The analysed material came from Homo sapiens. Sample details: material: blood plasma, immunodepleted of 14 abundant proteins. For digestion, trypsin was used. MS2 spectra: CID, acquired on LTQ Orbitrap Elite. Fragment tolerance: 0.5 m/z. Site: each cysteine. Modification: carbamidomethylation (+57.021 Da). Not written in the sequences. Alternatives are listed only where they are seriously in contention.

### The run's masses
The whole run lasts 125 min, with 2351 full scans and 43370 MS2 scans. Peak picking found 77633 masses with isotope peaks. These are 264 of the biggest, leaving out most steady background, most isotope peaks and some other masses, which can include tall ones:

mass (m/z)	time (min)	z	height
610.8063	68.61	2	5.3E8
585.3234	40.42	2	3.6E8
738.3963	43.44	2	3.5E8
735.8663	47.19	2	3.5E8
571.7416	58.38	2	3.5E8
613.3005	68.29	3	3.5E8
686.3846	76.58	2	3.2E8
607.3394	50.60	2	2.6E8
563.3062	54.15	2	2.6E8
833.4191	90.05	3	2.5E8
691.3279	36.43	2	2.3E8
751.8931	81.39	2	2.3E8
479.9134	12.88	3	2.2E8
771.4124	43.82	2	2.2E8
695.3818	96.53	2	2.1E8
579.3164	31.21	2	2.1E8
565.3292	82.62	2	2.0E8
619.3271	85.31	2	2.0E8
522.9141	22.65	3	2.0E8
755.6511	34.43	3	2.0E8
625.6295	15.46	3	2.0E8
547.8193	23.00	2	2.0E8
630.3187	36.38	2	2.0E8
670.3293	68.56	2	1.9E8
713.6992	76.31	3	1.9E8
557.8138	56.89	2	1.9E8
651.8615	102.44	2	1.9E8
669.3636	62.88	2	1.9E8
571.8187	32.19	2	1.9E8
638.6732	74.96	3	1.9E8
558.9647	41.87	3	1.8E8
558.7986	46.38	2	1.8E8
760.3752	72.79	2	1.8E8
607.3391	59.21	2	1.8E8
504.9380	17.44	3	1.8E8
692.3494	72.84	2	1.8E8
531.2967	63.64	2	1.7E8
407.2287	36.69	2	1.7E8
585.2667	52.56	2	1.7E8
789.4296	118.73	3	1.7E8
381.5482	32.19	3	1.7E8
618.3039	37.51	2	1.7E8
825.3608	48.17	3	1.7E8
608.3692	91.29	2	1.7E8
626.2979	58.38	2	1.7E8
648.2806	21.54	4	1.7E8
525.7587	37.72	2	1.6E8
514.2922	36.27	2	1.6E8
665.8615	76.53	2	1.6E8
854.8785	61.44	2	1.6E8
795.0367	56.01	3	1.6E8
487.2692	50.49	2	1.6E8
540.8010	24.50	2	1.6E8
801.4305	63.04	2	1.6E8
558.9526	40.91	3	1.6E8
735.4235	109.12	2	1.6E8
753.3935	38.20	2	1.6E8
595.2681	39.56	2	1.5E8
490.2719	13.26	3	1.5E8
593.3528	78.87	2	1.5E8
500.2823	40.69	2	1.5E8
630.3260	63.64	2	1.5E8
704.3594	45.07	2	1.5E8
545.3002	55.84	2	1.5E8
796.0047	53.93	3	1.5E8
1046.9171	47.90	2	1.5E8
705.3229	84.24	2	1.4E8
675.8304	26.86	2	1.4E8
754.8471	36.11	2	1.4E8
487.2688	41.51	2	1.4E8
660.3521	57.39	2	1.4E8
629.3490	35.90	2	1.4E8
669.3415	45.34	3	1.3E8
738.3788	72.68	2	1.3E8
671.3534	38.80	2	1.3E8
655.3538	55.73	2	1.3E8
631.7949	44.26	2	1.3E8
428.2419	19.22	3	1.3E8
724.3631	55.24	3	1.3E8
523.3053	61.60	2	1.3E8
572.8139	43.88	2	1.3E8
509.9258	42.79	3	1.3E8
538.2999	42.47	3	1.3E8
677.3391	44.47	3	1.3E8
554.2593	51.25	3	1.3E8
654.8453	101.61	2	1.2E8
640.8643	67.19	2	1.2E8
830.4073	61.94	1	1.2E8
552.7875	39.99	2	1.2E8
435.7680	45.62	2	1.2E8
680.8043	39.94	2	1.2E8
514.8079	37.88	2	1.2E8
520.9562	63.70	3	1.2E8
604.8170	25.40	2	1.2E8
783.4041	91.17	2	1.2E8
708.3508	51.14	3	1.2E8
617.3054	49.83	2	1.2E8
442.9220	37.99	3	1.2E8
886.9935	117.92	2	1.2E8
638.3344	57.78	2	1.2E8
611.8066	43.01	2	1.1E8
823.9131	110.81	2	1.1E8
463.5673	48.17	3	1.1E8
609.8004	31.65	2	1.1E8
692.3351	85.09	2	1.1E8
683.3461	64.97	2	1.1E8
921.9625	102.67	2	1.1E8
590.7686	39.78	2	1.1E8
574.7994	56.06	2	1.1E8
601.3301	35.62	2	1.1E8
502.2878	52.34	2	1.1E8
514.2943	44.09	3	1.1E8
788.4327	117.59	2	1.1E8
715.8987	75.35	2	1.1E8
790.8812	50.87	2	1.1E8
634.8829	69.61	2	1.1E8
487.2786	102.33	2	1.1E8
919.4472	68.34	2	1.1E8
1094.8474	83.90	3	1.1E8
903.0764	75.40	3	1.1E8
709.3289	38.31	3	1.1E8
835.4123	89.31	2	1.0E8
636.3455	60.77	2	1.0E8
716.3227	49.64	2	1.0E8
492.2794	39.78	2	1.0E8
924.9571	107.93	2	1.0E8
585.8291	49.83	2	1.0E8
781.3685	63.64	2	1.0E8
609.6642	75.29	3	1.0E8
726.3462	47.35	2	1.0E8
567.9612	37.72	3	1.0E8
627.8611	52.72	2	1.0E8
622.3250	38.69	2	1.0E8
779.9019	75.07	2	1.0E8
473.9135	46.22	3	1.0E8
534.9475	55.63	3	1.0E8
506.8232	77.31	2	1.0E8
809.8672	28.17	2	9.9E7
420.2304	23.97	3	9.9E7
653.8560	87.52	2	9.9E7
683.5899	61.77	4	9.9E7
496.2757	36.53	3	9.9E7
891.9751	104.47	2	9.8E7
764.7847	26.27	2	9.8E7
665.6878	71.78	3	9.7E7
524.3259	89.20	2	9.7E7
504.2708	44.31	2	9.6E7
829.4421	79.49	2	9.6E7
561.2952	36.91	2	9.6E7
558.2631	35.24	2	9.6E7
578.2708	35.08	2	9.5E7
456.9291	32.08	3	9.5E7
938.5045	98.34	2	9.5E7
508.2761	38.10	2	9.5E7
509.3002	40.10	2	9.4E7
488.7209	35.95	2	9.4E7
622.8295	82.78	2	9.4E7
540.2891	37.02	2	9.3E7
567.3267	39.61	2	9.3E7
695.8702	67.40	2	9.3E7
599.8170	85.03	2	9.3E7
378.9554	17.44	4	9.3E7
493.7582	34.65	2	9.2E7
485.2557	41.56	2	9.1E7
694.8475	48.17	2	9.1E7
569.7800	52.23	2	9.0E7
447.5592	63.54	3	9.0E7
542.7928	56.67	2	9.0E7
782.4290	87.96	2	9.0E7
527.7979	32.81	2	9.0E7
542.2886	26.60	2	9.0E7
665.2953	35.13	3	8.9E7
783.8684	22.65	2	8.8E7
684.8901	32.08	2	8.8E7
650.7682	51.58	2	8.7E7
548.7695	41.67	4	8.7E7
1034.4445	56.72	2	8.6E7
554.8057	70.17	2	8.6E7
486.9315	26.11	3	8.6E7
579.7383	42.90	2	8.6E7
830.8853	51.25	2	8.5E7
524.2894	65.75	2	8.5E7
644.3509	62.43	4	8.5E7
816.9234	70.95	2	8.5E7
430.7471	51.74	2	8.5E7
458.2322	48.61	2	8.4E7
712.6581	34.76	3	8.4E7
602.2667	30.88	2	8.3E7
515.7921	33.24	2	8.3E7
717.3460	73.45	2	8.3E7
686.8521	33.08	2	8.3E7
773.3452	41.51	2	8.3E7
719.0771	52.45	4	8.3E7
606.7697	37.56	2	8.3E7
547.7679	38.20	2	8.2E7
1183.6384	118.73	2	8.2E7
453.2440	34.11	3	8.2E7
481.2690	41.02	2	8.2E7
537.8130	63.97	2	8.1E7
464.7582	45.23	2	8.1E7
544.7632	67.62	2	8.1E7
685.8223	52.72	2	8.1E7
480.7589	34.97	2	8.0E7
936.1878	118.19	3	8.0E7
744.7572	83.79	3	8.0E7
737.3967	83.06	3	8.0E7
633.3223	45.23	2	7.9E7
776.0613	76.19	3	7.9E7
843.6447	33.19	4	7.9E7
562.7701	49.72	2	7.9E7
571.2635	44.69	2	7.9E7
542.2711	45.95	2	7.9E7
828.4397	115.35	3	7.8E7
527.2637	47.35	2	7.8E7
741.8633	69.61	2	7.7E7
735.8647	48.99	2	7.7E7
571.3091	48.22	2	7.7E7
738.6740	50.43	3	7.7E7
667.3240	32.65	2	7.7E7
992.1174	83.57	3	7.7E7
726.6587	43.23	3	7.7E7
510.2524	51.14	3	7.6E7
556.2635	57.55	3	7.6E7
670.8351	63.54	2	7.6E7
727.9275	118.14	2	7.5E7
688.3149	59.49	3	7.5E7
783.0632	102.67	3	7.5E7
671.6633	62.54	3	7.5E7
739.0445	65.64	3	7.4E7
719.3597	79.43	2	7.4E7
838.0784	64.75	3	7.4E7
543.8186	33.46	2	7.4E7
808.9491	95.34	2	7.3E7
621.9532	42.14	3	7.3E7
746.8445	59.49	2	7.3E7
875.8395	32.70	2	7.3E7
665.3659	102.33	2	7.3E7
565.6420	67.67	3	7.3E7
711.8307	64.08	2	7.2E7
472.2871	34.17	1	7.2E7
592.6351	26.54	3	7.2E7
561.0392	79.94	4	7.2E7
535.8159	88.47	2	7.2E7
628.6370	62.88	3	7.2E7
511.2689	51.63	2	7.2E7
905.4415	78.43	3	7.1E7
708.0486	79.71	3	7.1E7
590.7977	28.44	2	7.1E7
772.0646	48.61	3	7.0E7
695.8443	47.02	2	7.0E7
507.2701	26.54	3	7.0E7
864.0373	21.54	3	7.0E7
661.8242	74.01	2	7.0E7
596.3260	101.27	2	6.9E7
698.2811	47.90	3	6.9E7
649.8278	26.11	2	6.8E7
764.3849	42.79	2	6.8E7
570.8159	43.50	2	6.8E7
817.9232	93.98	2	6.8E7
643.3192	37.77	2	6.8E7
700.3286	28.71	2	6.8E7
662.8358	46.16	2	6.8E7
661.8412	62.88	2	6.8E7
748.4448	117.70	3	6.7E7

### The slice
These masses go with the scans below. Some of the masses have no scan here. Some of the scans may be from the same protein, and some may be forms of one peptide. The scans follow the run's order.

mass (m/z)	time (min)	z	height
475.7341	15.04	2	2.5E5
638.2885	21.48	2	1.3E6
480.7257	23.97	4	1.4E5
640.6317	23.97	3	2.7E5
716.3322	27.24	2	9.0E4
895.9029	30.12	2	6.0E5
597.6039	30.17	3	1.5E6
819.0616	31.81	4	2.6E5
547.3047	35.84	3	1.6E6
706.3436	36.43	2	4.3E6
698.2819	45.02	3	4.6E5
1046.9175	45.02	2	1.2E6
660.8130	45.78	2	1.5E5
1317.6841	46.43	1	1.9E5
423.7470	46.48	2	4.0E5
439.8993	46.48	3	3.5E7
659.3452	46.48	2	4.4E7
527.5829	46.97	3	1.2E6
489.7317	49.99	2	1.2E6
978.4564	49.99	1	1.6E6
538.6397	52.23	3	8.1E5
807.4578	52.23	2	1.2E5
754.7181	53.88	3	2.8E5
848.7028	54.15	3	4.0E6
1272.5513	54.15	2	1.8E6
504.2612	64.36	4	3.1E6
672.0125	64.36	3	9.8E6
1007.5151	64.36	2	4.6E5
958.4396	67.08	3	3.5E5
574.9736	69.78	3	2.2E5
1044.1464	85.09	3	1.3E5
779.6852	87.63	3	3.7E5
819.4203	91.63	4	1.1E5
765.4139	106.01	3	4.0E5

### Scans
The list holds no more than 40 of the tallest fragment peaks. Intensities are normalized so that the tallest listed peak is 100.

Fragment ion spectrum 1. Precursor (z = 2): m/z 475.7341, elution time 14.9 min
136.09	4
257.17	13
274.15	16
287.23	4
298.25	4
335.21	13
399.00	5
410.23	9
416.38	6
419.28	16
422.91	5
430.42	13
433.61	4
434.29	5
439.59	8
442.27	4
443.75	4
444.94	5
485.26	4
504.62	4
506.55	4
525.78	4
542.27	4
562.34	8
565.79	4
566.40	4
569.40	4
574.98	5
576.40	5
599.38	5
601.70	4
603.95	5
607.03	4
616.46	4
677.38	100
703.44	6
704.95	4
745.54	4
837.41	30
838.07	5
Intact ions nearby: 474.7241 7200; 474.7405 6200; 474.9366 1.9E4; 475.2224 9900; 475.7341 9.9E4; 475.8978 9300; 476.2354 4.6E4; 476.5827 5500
Proposed peptide: LCDNLSTK, confident
Ions assigned: {"y6": 677.38, "y7": 837.41, "b2": 274.15, "y7++": 419.28, "y3": 335.21, "b2-NH3": 257.17, "y4-H2O": 430.42, "y7-H2O++": 410.23, "y5": 562.34, "b6": 703.44, "b4-H2O": 485.26}

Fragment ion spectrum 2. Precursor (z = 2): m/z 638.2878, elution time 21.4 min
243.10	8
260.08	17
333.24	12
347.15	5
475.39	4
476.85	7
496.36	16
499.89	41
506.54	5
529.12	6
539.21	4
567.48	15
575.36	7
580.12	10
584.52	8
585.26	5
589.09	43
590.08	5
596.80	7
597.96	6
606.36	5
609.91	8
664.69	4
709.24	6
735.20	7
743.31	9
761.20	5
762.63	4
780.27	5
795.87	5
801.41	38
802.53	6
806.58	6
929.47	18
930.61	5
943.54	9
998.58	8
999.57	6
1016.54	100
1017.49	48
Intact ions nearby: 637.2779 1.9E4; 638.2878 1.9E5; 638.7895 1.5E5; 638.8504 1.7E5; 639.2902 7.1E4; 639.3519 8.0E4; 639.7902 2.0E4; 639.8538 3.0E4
Proposed peptide: VCSQYAAYGEK, confident
Ions assigned: {"y9": 1016.54, "y9 isotope": 1017.49, "y10++": 589.09, "y9-H2O++": 499.89, "y7": 801.41, "y8": 929.47, "b2": 260.08, "y4": 496.36, "y5": 567.48, "y3": 333.24, "b8": 943.54, "y9-H2O": 998.58, "b2-NH3": 243.10, "b6": 709.24, "y7 isotope": 802.53, "y8 isotope": 930.61, "b7": 780.27, "b3": 347.15, "b4": 475.39}

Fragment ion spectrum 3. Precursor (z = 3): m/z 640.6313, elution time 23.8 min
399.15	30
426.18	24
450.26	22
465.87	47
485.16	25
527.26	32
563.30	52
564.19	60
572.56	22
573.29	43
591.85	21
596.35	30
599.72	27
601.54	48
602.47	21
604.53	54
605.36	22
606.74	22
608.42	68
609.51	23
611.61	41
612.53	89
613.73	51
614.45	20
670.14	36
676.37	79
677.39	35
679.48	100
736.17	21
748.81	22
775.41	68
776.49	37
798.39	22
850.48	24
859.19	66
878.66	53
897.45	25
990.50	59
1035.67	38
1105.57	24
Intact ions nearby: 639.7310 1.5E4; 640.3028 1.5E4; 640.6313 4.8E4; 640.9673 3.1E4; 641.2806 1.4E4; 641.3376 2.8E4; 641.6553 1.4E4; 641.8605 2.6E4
Proposed peptide: KCHTCQN[+0.9840]GGTVILMDGK, confident
Ions assigned: {"b12++": 679.48, "y6": 676.37, "y7": 775.41, "b15++": 859.19, "y10": 990.50, "y5": 563.30, "b7++": 465.87, "b10++": 573.29, "y7 isotope": 776.49, "y6 isotope": 677.39, "b4": 527.26, "b8-H2O++ or b13-H2O+++": 485.16, "y11": 1105.57, "b3": 426.18, "y4": 450.26, "b6-NH3": 798.39, "b13++": 736.17}

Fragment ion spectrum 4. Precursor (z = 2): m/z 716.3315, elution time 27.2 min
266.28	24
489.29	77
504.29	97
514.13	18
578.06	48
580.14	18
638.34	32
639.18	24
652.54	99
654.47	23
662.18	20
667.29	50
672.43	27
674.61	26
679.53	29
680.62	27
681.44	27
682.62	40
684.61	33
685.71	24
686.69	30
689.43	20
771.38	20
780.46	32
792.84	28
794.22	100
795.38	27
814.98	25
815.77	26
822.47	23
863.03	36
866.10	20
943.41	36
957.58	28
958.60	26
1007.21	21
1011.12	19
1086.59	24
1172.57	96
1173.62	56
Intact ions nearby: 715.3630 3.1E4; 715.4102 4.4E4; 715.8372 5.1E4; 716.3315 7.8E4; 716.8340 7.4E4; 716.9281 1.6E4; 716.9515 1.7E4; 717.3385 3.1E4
Compared with scan 2, the neutral mass is about 156.09 Da heavier. Shared peaks include scan 2's b7 and b8. Moved by the same mass, divided by the ion's charge: scan 2's y3 to 489.29 (y4 here), y4 to 652.54 (y5 here), y7 to 957.58 (y8 here), y9 to 1172.57 (y10 here), y10++ to 667.29 (y11++ here).
Proposed peptide: VCSQYAAYGEK[+27.9949]K, leaning; alternatively VCSQYAAYGEKK[+27.9949], doubtful
Ions assigned (first sequence): {"y5": 652.54, "y10": 1172.57, "y4": 489.29, "y10 isotope": 1173.62, "y11++": 667.29, "b8": 943.41, "b5": 638.34, "b7": 780.46, "y8": 957.58}

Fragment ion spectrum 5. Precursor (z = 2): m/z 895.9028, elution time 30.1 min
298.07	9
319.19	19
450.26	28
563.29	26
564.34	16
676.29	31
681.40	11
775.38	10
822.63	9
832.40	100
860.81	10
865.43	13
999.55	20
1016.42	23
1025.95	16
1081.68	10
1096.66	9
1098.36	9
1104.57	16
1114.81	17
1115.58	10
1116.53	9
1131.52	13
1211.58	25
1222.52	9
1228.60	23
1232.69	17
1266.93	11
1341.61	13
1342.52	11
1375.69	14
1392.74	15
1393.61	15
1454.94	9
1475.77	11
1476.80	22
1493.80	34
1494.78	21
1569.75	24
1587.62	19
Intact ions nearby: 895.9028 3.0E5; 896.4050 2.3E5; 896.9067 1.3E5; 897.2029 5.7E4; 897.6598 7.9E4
Relative to scan 3, the neutral mass is about 129.08 Da lighter. Recurring here: that scan's y4, y5, y6 and y7.
Proposed peptide: CHTCQNGGTVILMDGK, confident
Ions assigned: {"y14": 1493.80, "y6": 676.29, "y4": 450.26, "y5": 563.29, "b11-NH3": 1211.58, "b14-H2O": 1569.75, "b11": 1228.60, "b9": 1016.42, "y14-NH3": 1476.80, "y14 isotope": 1494.78, "b14": 1587.62, "y3": 319.19, "y12": 1232.69, "y11": 1104.57, "y13 isotope": 1393.61, "y13": 1392.74, "y13-NH3": 1375.69, "b12": 1341.61, "y14-H2O": 1475.77, "b12 isotope": 1342.52, "y7": 775.38, "b10-NH3": 1098.36, "b2": 298.07}

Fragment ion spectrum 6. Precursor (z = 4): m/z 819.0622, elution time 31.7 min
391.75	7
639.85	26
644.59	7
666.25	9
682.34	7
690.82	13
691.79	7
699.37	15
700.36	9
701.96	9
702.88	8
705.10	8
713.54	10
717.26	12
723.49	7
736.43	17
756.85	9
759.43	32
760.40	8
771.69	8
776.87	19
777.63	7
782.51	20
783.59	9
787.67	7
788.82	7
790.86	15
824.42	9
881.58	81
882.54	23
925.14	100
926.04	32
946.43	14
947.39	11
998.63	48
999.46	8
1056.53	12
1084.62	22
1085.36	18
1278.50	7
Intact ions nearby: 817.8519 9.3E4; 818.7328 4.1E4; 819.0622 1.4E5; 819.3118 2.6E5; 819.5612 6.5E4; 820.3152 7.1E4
Proposed peptide: LRCN[+0.9840]GDNDCGDFSDEDDCESEPRPPCR, doubtful
Ions assigned: {"y15++": 925.14, "y14++": 881.58, "y8 or y16++": 998.63, "y12++": 759.43, "b11++": 639.85, "y18++": 1084.62, "y6": 782.51, "y19+++": 776.87, "b6-H2O": 699.37, "b8": 946.43, "b6": 717.26, "b12++": 713.54, "b13++": 756.85, "y16+++": 666.25, "y11++": 701.96, "y6 isotope": 783.59, "b11": 1278.50, "y6++": 391.75, "y18+++": 723.49, "y10++": 644.59}

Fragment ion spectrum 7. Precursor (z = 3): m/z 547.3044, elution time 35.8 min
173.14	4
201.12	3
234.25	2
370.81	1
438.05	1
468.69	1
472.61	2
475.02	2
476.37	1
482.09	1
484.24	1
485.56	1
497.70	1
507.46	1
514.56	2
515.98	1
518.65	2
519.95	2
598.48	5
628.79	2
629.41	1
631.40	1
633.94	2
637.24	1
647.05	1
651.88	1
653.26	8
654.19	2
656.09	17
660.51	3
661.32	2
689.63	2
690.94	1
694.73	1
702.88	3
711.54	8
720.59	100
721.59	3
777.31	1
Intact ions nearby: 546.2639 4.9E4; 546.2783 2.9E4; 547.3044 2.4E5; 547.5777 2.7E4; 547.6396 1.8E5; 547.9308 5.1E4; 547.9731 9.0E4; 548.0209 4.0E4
Proposed peptide: SLFMLKELNNKFR, leaning
Ions assigned: {"y11++": 720.59, "y11-H2O++": 711.54, "a2": 173.14, "b2": 201.12}

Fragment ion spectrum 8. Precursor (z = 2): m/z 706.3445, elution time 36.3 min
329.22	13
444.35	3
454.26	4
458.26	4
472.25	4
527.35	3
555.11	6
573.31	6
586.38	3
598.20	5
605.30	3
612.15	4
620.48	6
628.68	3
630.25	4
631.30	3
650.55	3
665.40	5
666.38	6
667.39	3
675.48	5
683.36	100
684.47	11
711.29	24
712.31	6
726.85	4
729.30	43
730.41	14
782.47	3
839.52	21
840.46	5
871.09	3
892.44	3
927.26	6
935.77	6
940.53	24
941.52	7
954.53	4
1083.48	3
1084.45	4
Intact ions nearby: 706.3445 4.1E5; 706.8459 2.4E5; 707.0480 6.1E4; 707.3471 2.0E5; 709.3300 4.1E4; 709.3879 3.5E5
Proposed peptide: GDIGETGVPGAEGPR, confident
Ions assigned: {"y7": 683.36, "b8": 729.30, "y10": 940.53, "b8-H2O": 711.29, "y9": 839.52, "b8 isotope": 730.41, "y3": 329.22, "y7 isotope": 684.47, "y10 isotope": 941.52, "y7-NH3": 666.38, "b8-H2O isotope": 712.31, "b6": 573.31, "y13++": 620.48, "y7-H2O": 665.40, "y9 isotope": 840.46, "b11": 954.53, "b5-H2O": 454.26, "y4": 458.26, "b5": 472.25, "b7": 630.25, "y6": 586.38, "y8": 782.47, "b12": 1083.48, "y7-NH3 isotope": 667.39}

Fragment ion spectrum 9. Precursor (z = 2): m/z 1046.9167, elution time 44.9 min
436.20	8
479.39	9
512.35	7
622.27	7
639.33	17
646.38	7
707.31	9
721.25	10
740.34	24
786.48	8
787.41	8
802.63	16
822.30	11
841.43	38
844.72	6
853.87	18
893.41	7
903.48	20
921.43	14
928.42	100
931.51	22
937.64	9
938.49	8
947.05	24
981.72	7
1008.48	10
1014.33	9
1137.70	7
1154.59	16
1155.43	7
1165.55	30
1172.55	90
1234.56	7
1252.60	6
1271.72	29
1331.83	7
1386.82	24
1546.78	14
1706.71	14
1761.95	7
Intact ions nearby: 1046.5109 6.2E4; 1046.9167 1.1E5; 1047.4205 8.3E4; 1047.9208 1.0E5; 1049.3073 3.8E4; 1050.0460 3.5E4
Proposed peptide: SLGECCDVEDSTTCFNAK, confident
Ions assigned: {"y8": 928.42, "y10": 1172.55, "y7": 841.43, "b10": 1165.55, "y11": 1271.72, "y16++": 947.05, "y6": 740.34, "y12": 1386.82, "b8-H2O": 903.48, "y14++": 853.87, "y5": 639.33, "y10-H2O": 1154.59, "b8": 921.43, "y13": 1546.78, "y14": 1706.71, "b7": 822.30, "y4": 479.39, "b6": 707.31, "y5-NH3": 622.27, "b11-H2O": 1234.56, "a8": 893.41, "b11": 1252.60}

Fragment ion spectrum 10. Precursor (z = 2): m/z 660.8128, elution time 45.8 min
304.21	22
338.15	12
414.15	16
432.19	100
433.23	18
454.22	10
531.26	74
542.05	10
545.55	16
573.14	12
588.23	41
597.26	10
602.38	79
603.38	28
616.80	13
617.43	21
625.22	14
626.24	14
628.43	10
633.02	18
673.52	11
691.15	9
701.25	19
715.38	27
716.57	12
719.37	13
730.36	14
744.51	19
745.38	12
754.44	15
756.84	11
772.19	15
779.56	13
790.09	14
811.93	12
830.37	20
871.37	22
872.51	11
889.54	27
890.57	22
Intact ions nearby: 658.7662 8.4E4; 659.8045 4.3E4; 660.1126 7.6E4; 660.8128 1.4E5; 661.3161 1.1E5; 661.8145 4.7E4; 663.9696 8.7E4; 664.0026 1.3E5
Proposed peptide: AGGSW[+31.9898]DLAVQER, fairly confident
Ions assigned: {"y3": 432.19, "y5": 602.38, "y4": 531.26, "b6-H2O": 588.23, "y5 isotope": 603.38, "b9": 889.54, "y6": 715.38, "y2": 304.21, "b9-H2O": 871.37, "y7": 830.37, "b7-H2O": 701.25, "y3 isotope": 433.23, "y3-H2O": 414.15, "y11++": 625.22, "b7": 719.37, "y6 isotope": 716.57, "b9-H2O isotope": 872.51}

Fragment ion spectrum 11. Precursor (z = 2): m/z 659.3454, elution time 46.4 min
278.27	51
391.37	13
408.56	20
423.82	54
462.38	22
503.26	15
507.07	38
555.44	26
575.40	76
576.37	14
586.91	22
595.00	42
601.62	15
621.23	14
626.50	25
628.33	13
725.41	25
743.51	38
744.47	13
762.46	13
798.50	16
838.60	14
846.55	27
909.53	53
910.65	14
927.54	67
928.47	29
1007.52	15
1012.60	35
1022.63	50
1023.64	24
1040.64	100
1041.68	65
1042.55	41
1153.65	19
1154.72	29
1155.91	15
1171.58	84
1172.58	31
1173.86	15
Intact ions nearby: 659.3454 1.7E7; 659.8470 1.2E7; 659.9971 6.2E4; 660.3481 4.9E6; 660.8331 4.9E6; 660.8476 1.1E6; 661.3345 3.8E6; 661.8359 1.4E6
Proposed peptide: ENLDRDIALMK, confident
Ions assigned: {"b9": 1040.64, "b10": 1171.58, "y5": 575.40, "b8": 927.54, "b9 isotope": 1041.68, "y7++": 423.82, "b8-H2O": 909.53, "y2": 278.27, "b9-H2O": 1022.63, "y10++": 595.00, "b6": 743.51, "b10 isotope": 1172.58, "b8 isotope": 928.47, "b10-NH3": 1154.72, "y7": 846.55, "b6-H2O": 725.41, "y4": 462.38, "b10-H2O": 1153.65, "b10-NH3 isotope": 1155.91, "b8-H2O isotope": 910.65, "y5 isotope": 576.37, "b5": 628.33, "y3": 391.37, "b6 isotope": 744.47}

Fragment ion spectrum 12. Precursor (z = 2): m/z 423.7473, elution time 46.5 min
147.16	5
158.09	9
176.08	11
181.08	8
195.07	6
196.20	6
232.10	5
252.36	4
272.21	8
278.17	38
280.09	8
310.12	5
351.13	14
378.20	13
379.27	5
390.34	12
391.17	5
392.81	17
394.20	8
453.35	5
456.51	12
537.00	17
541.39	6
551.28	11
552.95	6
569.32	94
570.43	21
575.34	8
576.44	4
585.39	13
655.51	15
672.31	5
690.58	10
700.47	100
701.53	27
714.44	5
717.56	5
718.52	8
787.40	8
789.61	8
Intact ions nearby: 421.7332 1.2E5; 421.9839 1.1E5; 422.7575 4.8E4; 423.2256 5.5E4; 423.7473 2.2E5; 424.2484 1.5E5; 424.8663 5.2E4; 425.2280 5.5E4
Relative to scan 11, the neutral mass is about 471.20 Da lighter. The two peak together, so the shorter may have broken off the longer in the ion source. The peaks in common include scan 11's y2 and y5. Shifted by that mass: scan 11's b6 to 272.21 (b2 here), b8 to 456.51 (b4 here), b9 to 569.32 (b5 here), b10 to 700.47 (b6 here).
Proposed peptide: RDIALMK, confident
Ions assigned: {"b6": 700.47, "b5": 569.32, "y2": 278.17, "b6 isotope": 701.53, "b5 isotope": 570.43, "b4": 456.51, "b5-H2O": 551.28, "y6": 690.58, "b2": 272.21, "y5": 575.34, "a5": 541.39, "y1": 147.16}

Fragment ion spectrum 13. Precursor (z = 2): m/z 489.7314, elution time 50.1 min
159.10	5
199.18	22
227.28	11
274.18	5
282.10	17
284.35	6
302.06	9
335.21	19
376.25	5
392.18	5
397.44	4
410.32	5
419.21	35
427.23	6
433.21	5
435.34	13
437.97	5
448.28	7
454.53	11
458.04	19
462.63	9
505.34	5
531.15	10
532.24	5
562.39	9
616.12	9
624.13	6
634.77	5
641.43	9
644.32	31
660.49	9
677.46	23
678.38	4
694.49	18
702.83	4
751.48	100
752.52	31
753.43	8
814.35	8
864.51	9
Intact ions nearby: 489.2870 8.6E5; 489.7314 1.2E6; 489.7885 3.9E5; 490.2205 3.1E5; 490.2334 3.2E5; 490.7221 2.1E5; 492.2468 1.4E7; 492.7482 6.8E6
Compared with scan 1, the neutral mass is about 27.99 Da heavier. The peaks in common include scan 1's y3, y5, y6 and y7++. Shifted by that mass: scan 1's b2 to 302.06.
Proposed peptide: [+27.9949]-LCDNLSTK, fairly confident
Ions assigned: {"y7++": 419.21, "b5": 644.32, "y6": 677.46, "y3": 335.21, "y5++": 282.10, "b4": 531.15, "y5": 562.39, "b2": 302.06, "b7-H2O": 814.35, "y4": 448.28, "b4 isotope": 532.24, "a2": 274.18, "y6 isotope": 678.38}

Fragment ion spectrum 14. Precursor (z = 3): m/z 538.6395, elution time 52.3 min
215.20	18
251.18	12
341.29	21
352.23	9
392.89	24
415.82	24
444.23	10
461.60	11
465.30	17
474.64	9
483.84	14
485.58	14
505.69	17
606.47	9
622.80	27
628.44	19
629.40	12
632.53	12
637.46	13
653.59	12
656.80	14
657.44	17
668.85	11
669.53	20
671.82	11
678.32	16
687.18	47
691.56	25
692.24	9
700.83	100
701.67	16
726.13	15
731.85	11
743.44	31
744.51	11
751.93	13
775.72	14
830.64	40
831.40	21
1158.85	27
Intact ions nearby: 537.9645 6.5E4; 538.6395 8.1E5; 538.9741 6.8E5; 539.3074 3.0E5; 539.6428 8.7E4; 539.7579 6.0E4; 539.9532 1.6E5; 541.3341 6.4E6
Proposed peptide: LKKPVAFSDYIHPV, confident
Ions assigned: {"b12++": 700.83, "y12++": 687.18, "y7": 830.64, "y6": 743.44, "b12-H2O++": 691.56, "y7++": 415.82, "b7++": 392.89, "y5": 628.44, "y2": 215.20, "y4": 465.30, "b6": 637.46, "y6 isotope": 744.51, "y3": 352.23}

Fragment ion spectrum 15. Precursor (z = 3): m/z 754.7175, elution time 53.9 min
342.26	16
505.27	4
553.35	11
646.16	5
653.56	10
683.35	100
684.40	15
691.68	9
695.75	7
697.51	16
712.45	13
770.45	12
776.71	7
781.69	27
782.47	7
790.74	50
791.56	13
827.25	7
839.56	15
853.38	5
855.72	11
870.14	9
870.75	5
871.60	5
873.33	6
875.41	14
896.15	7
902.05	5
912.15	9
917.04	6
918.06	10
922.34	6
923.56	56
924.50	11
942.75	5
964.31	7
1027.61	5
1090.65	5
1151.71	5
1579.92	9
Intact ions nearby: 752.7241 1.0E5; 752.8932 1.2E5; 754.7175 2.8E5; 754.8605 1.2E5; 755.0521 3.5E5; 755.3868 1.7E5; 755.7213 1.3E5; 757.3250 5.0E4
Proposed peptide: GDPGLIGP[+15.9949]KGDIGETGVPGAEGPR, doubtful
Ions assigned: {"y7": 683.35, "y10-NH3": 923.56, "b17++": 790.74, "b17-H2O++": 781.69, "y7++": 342.26, "y15-H2O++ or y22+++": 697.51, "y9": 839.56, "y7 isotope": 684.40, "b15++": 712.45, "y16++": 770.45, "b6": 553.35, "y10-NH3 isotope": 924.50, "y18++": 855.72, "y22-H2O+++": 691.68, "b17": 1579.92, "y19++": 912.15, "y17++": 827.25, "y20+++": 646.16}

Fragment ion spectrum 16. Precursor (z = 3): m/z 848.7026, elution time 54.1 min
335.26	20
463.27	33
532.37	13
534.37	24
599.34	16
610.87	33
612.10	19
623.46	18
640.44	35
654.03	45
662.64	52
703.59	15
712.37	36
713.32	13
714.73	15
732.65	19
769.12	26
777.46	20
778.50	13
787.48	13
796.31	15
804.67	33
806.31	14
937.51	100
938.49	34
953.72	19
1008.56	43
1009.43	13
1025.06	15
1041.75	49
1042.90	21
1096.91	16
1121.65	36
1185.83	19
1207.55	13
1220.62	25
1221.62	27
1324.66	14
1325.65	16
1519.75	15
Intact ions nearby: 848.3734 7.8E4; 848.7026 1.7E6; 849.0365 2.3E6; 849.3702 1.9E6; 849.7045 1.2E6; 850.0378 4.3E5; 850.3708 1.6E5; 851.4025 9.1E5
Proposed peptide: SQCTYSNPEGTVVLACDQAQCR, confident
Ions assigned: {"y7": 937.51, "b12++ or y5": 662.64, "b19++": 1041.75, "b12-H2O++": 654.03, "y8": 1008.56, "b13++": 712.37, "y9": 1121.65, "b5": 640.44, "y10++": 610.87, "b15++": 804.67, "y3": 463.27, "b14++": 769.12, "y10": 1220.62, "y4": 534.37, "y6": 777.46, "y2": 335.26, "b21++": 1185.83, "b13-H2O++": 703.59, "b14-NH3": 1519.75, "b12": 1324.66, "y8 isotope": 1009.43, "b11-H2O": 1207.55}

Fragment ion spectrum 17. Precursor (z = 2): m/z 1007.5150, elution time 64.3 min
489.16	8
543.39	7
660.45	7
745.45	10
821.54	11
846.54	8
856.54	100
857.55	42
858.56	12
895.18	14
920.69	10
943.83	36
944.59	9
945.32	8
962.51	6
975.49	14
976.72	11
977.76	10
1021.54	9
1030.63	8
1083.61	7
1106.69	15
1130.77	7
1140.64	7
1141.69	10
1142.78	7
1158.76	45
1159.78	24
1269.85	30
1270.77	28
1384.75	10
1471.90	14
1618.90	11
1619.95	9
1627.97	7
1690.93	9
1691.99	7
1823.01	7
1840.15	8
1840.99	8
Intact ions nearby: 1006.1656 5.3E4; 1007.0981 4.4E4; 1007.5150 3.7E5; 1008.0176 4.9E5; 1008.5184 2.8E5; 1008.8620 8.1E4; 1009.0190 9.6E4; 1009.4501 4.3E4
Proposed peptide: KPVAFSDYIHPVCLPDR, confident
Ions assigned: {"y7": 856.54, "b10": 1158.76, "y7 isotope": 857.55, "y16++": 943.83, "y10": 1269.85, "y10 isotope": 1270.77, "b10 isotope": 1159.78, "y9": 1106.69, "y15++": 895.18, "y8-H2O": 975.49, "y12": 1471.90, "y13": 1618.90, "b7": 745.45, "y11": 1384.75, "b16++": 920.69, "b10-NH3": 1141.69, "y13 isotope": 1619.95, "b9": 1021.54, "b16": 1840.15, "b16 isotope": 1840.99, "a10": 1130.77, "y5": 660.45, "b10-NH3 isotope": 1142.78, "b14": 1627.97, "b16-NH3": 1823.01, "b10-H2O": 1140.64, "b5": 543.39}

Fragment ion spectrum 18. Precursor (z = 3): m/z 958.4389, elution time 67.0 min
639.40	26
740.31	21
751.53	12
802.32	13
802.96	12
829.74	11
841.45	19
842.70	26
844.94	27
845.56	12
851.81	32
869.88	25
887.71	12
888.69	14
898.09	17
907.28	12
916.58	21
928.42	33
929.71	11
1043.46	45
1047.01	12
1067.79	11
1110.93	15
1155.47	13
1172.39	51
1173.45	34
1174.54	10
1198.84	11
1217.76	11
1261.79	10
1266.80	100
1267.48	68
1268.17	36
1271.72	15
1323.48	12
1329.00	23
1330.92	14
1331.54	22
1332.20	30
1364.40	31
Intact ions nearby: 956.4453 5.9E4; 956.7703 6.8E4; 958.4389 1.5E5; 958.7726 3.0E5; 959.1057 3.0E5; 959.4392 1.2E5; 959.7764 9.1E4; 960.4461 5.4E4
Compared with scan 9, this peptide measures about 780.48 Da heavier. Recurring here: that scan's y5, y6, y7, y8 and y10.
Proposed peptide: VLEPTLKSLGECCDVEDSTTCFNAK, confident
Ions assigned: {"y22++": 1266.80, "y10": 1172.39, "y9": 1043.46, "y10 isotope": 1173.45, "y8": 928.42, "b15++": 851.81, "b24++": 1364.40, "y22+++ or y14-H2O++": 844.94, "y5": 639.40, "b23++": 1329.00, "y23++": 1331.54, "y6": 740.31, "y7": 841.45, "b22++ or y11": 1271.72, "y19++": 1110.93, "y10-NH3": 1155.47, "b14++": 802.32, "y18++": 1047.01, "b19++": 1067.79}

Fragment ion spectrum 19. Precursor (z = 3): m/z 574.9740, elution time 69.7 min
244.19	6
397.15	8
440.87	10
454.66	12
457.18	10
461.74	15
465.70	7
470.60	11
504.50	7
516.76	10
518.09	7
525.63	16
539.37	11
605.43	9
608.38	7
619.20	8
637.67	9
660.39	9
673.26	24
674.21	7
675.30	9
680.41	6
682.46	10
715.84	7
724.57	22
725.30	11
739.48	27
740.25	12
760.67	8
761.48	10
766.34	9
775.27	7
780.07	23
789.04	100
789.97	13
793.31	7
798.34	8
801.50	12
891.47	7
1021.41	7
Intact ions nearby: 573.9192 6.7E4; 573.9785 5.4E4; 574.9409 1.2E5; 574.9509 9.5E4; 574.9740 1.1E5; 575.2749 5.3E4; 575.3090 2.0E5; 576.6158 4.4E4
Proposed peptide: [+27.9949]-KFPSGTFEQVSQLVK, tentative; alternatively KFPS[+27.9949]GTFEQVSQLVK, doubtful; alternatively KFPSGT[+27.9949]FEQVSQLVK, doubtful
Ions assigned (first sequence): {"b14++": 789.04, "b13++": 739.48, "y6": 673.26, "b14-H2O++": 780.07, "b9++": 525.63, "b8++": 461.74, "y7": 801.50, "y9++": 539.37, "b9-H2O++": 516.76, "b7++": 397.15, "y6 isotope": 674.21, "y8++": 465.70, "b7": 793.31, "y4++": 244.19}

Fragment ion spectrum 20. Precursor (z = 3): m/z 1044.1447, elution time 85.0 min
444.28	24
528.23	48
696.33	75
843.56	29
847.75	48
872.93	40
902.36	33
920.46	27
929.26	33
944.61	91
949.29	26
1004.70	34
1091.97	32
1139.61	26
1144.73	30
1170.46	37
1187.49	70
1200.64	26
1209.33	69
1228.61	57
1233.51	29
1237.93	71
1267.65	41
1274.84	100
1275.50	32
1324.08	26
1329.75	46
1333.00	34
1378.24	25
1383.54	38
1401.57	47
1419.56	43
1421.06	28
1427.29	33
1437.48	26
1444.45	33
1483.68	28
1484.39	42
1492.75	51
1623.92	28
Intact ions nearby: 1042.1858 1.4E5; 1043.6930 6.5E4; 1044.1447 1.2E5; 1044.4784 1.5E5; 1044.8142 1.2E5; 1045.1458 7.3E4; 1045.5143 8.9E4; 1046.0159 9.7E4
Proposed peptide: ELSSFIDKGQELCADYSENTFTEYK[+27.9949]K, fairly confident
Ions assigned: {"y10": 1274.84, "y7": 944.61, "y5": 696.33, "y9": 1187.49, "b25++": 1492.75, "b15++": 847.75, "y23++": 1401.57, "b12-H2O": 1329.75, "y19++": 1170.46, "b23++": 1333.00, "y24++": 1444.45, "b16++": 929.26, "b20++": 1144.73, "y6": 843.56, "b25-H2O++": 1483.68, "y13": 1623.92, "b8": 920.46, "b23-H2O++": 1324.08, "y15++": 949.29, "y11": 1437.48}

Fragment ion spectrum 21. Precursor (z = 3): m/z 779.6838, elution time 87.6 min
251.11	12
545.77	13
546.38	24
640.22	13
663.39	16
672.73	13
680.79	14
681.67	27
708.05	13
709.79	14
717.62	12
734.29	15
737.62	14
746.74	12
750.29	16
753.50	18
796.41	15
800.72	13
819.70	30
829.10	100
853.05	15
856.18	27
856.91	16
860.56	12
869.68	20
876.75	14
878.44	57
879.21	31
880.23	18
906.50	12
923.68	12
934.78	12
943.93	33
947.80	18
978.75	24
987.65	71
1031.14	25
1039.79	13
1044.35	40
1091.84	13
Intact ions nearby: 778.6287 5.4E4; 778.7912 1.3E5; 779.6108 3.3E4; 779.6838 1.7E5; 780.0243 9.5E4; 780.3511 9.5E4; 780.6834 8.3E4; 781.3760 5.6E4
Proposed peptide: SYLSMVGSCCTS[-18.0106]ASPTVCFLK, doubtful; alternatively SYLSMVGSCCTSAS[-18.0106]PTVCFLK, doubtful; alternatively SYLSMVGSCCTSASPT[-18.0106]VCFLK, doubtful
Ions assigned (first sequence): {"y15++": 829.10, "y18++": 987.65, "y16++": 878.44, "y19++": 1044.35, "y17++": 943.93, "y10++": 546.38, "b6-H2O": 663.39, "y6-NH3": 750.29, "b14++": 737.62, "b19++": 1039.79, "y14++": 800.72, "b2": 251.11}

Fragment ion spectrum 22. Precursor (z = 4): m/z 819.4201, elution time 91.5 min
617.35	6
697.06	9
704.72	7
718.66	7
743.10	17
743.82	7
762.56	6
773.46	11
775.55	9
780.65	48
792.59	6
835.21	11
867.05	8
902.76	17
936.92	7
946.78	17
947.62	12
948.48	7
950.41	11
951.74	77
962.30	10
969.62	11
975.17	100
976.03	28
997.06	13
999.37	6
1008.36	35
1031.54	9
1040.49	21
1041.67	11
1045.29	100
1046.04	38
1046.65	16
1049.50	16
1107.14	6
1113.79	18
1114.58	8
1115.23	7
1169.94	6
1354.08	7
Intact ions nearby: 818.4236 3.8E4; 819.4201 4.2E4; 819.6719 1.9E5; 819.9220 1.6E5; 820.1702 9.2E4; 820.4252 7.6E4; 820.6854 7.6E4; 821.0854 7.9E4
Proposed peptide: [+27.9949]-KPVAFSDYIHPVCLPDRETAASLLQAGYK, doubtful
Ions assigned: {"y26+++": 975.17, "y19++": 1045.29, "y21+++": 780.65, "y28+++": 1040.49, "y20++": 1113.79, "b25+++ or y17++": 946.78, "b9": 1049.50, "y9": 950.41, "b7": 773.46, "y19+++": 697.06, "b9-H2O": 1031.54, "y16++": 867.05, "b18+++": 718.66, "y7": 792.59, "y21++": 1169.94}

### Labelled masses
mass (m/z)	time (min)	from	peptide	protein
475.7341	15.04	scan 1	LCDNLSTK	GC
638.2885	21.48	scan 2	VCSQYAAYGEK	GC
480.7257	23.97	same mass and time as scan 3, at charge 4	KCHTCQN[+0.9840]GGTVILMDGK	C9
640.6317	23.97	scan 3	KCHTCQN[+0.9840]GGTVILMDGK	C9
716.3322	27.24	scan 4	VCSQYAAYGEK[+27.9949]K (site uncertain)	GC
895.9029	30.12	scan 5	CHTCQNGGTVILMDGK	C9
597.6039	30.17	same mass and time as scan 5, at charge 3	CHTCQNGGTVILMDGK	C9
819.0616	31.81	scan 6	LRCN[+0.9840]GDNDCGDFSDEDDCESEPRPPCR (only a guess)	C9, if the peptide is right
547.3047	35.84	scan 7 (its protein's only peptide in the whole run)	SLFMLKELNNKFR (uncertain)	NOS2, if the peptide is right (rests on one peptide)
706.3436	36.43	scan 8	GDIGETGVPGAEGPR	ADIPOQ
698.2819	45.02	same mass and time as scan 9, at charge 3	SLGECCDVEDSTTCFNAK	GC
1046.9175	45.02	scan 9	SLGECCDVEDSTTCFNAK	GC
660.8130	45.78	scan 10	AGGSW[+31.9898]DLAVQER	CPN2
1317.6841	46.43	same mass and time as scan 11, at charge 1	ENLDRDIALMK	F2
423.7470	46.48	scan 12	RDIALMK	F2
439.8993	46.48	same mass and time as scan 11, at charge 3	ENLDRDIALMK	F2
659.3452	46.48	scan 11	ENLDRDIALMK	F2
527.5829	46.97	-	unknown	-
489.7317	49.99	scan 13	[+27.9949]-LCDNLSTK	GC
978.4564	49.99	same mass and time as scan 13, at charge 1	[+27.9949]-LCDNLSTK	GC
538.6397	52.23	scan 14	LKKPVAFSDYIHPV	F2
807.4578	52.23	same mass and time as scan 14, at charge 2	LKKPVAFSDYIHPV	F2
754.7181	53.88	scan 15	GDPGLIGP[+15.9949]KGDIGETGVPGAEGPR (only a guess)	ADIPOQ, if the peptide is right
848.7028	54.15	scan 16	SQCTYSNPEGTVVLACDQAQCR	CPN2
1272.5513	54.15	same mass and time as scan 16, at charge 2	SQCTYSNPEGTVVLACDQAQCR	CPN2
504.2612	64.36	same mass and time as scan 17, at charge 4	KPVAFSDYIHPVCLPDR	F2
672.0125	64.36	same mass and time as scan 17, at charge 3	KPVAFSDYIHPVCLPDR	F2
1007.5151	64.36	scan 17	KPVAFSDYIHPVCLPDR	F2
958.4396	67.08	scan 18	VLEPTLKSLGECCDVEDSTTCFNAK	GC
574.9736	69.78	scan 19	[+27.9949]-KFPSGTFEQVSQLVK (site uncertain)	GC
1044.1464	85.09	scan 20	ELSSFIDKGQELCADYSENTFTEYK[+27.9949]K	GC
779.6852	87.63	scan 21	SYLSMVGSCCTS[-18.0106]ASPTVCFLK (only a guess)	GC, if the peptide is right
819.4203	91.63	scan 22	[+27.9949]-KPVAFSDYIHPVCLPDRETAASLLQAGYK (only a guess)	F2, if the peptide is right
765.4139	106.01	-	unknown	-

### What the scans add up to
- Scans 1, 2, 4, 9, 13, 18, 19 and 20: 7 peptides of Vitamin D-binding protein (GC, P02774). These scans cover residues 51-65, 219-230, 285-292, 364-388 and 395-420 of its 474 residues. Scan 21 may belong here too.
- Scans 3 and 5: 2 peptides of Complement component C9 (C9, P02748). These scans cover residues 509-525 of its 559 residues. Scan 6 may belong here too.
- Scans 10 and 16: 2 peptides of Carboxypeptidase N subunit 2 (CPN2, P22792). These scans cover residues 464-475 and 479-500 of its 545 residues.
- Scans 11, 12, 14 and 17: 4 peptides of Prothrombin (F2, P00734). These scans cover residues 457-486 of its 622 residues. Scan 22 may belong here too.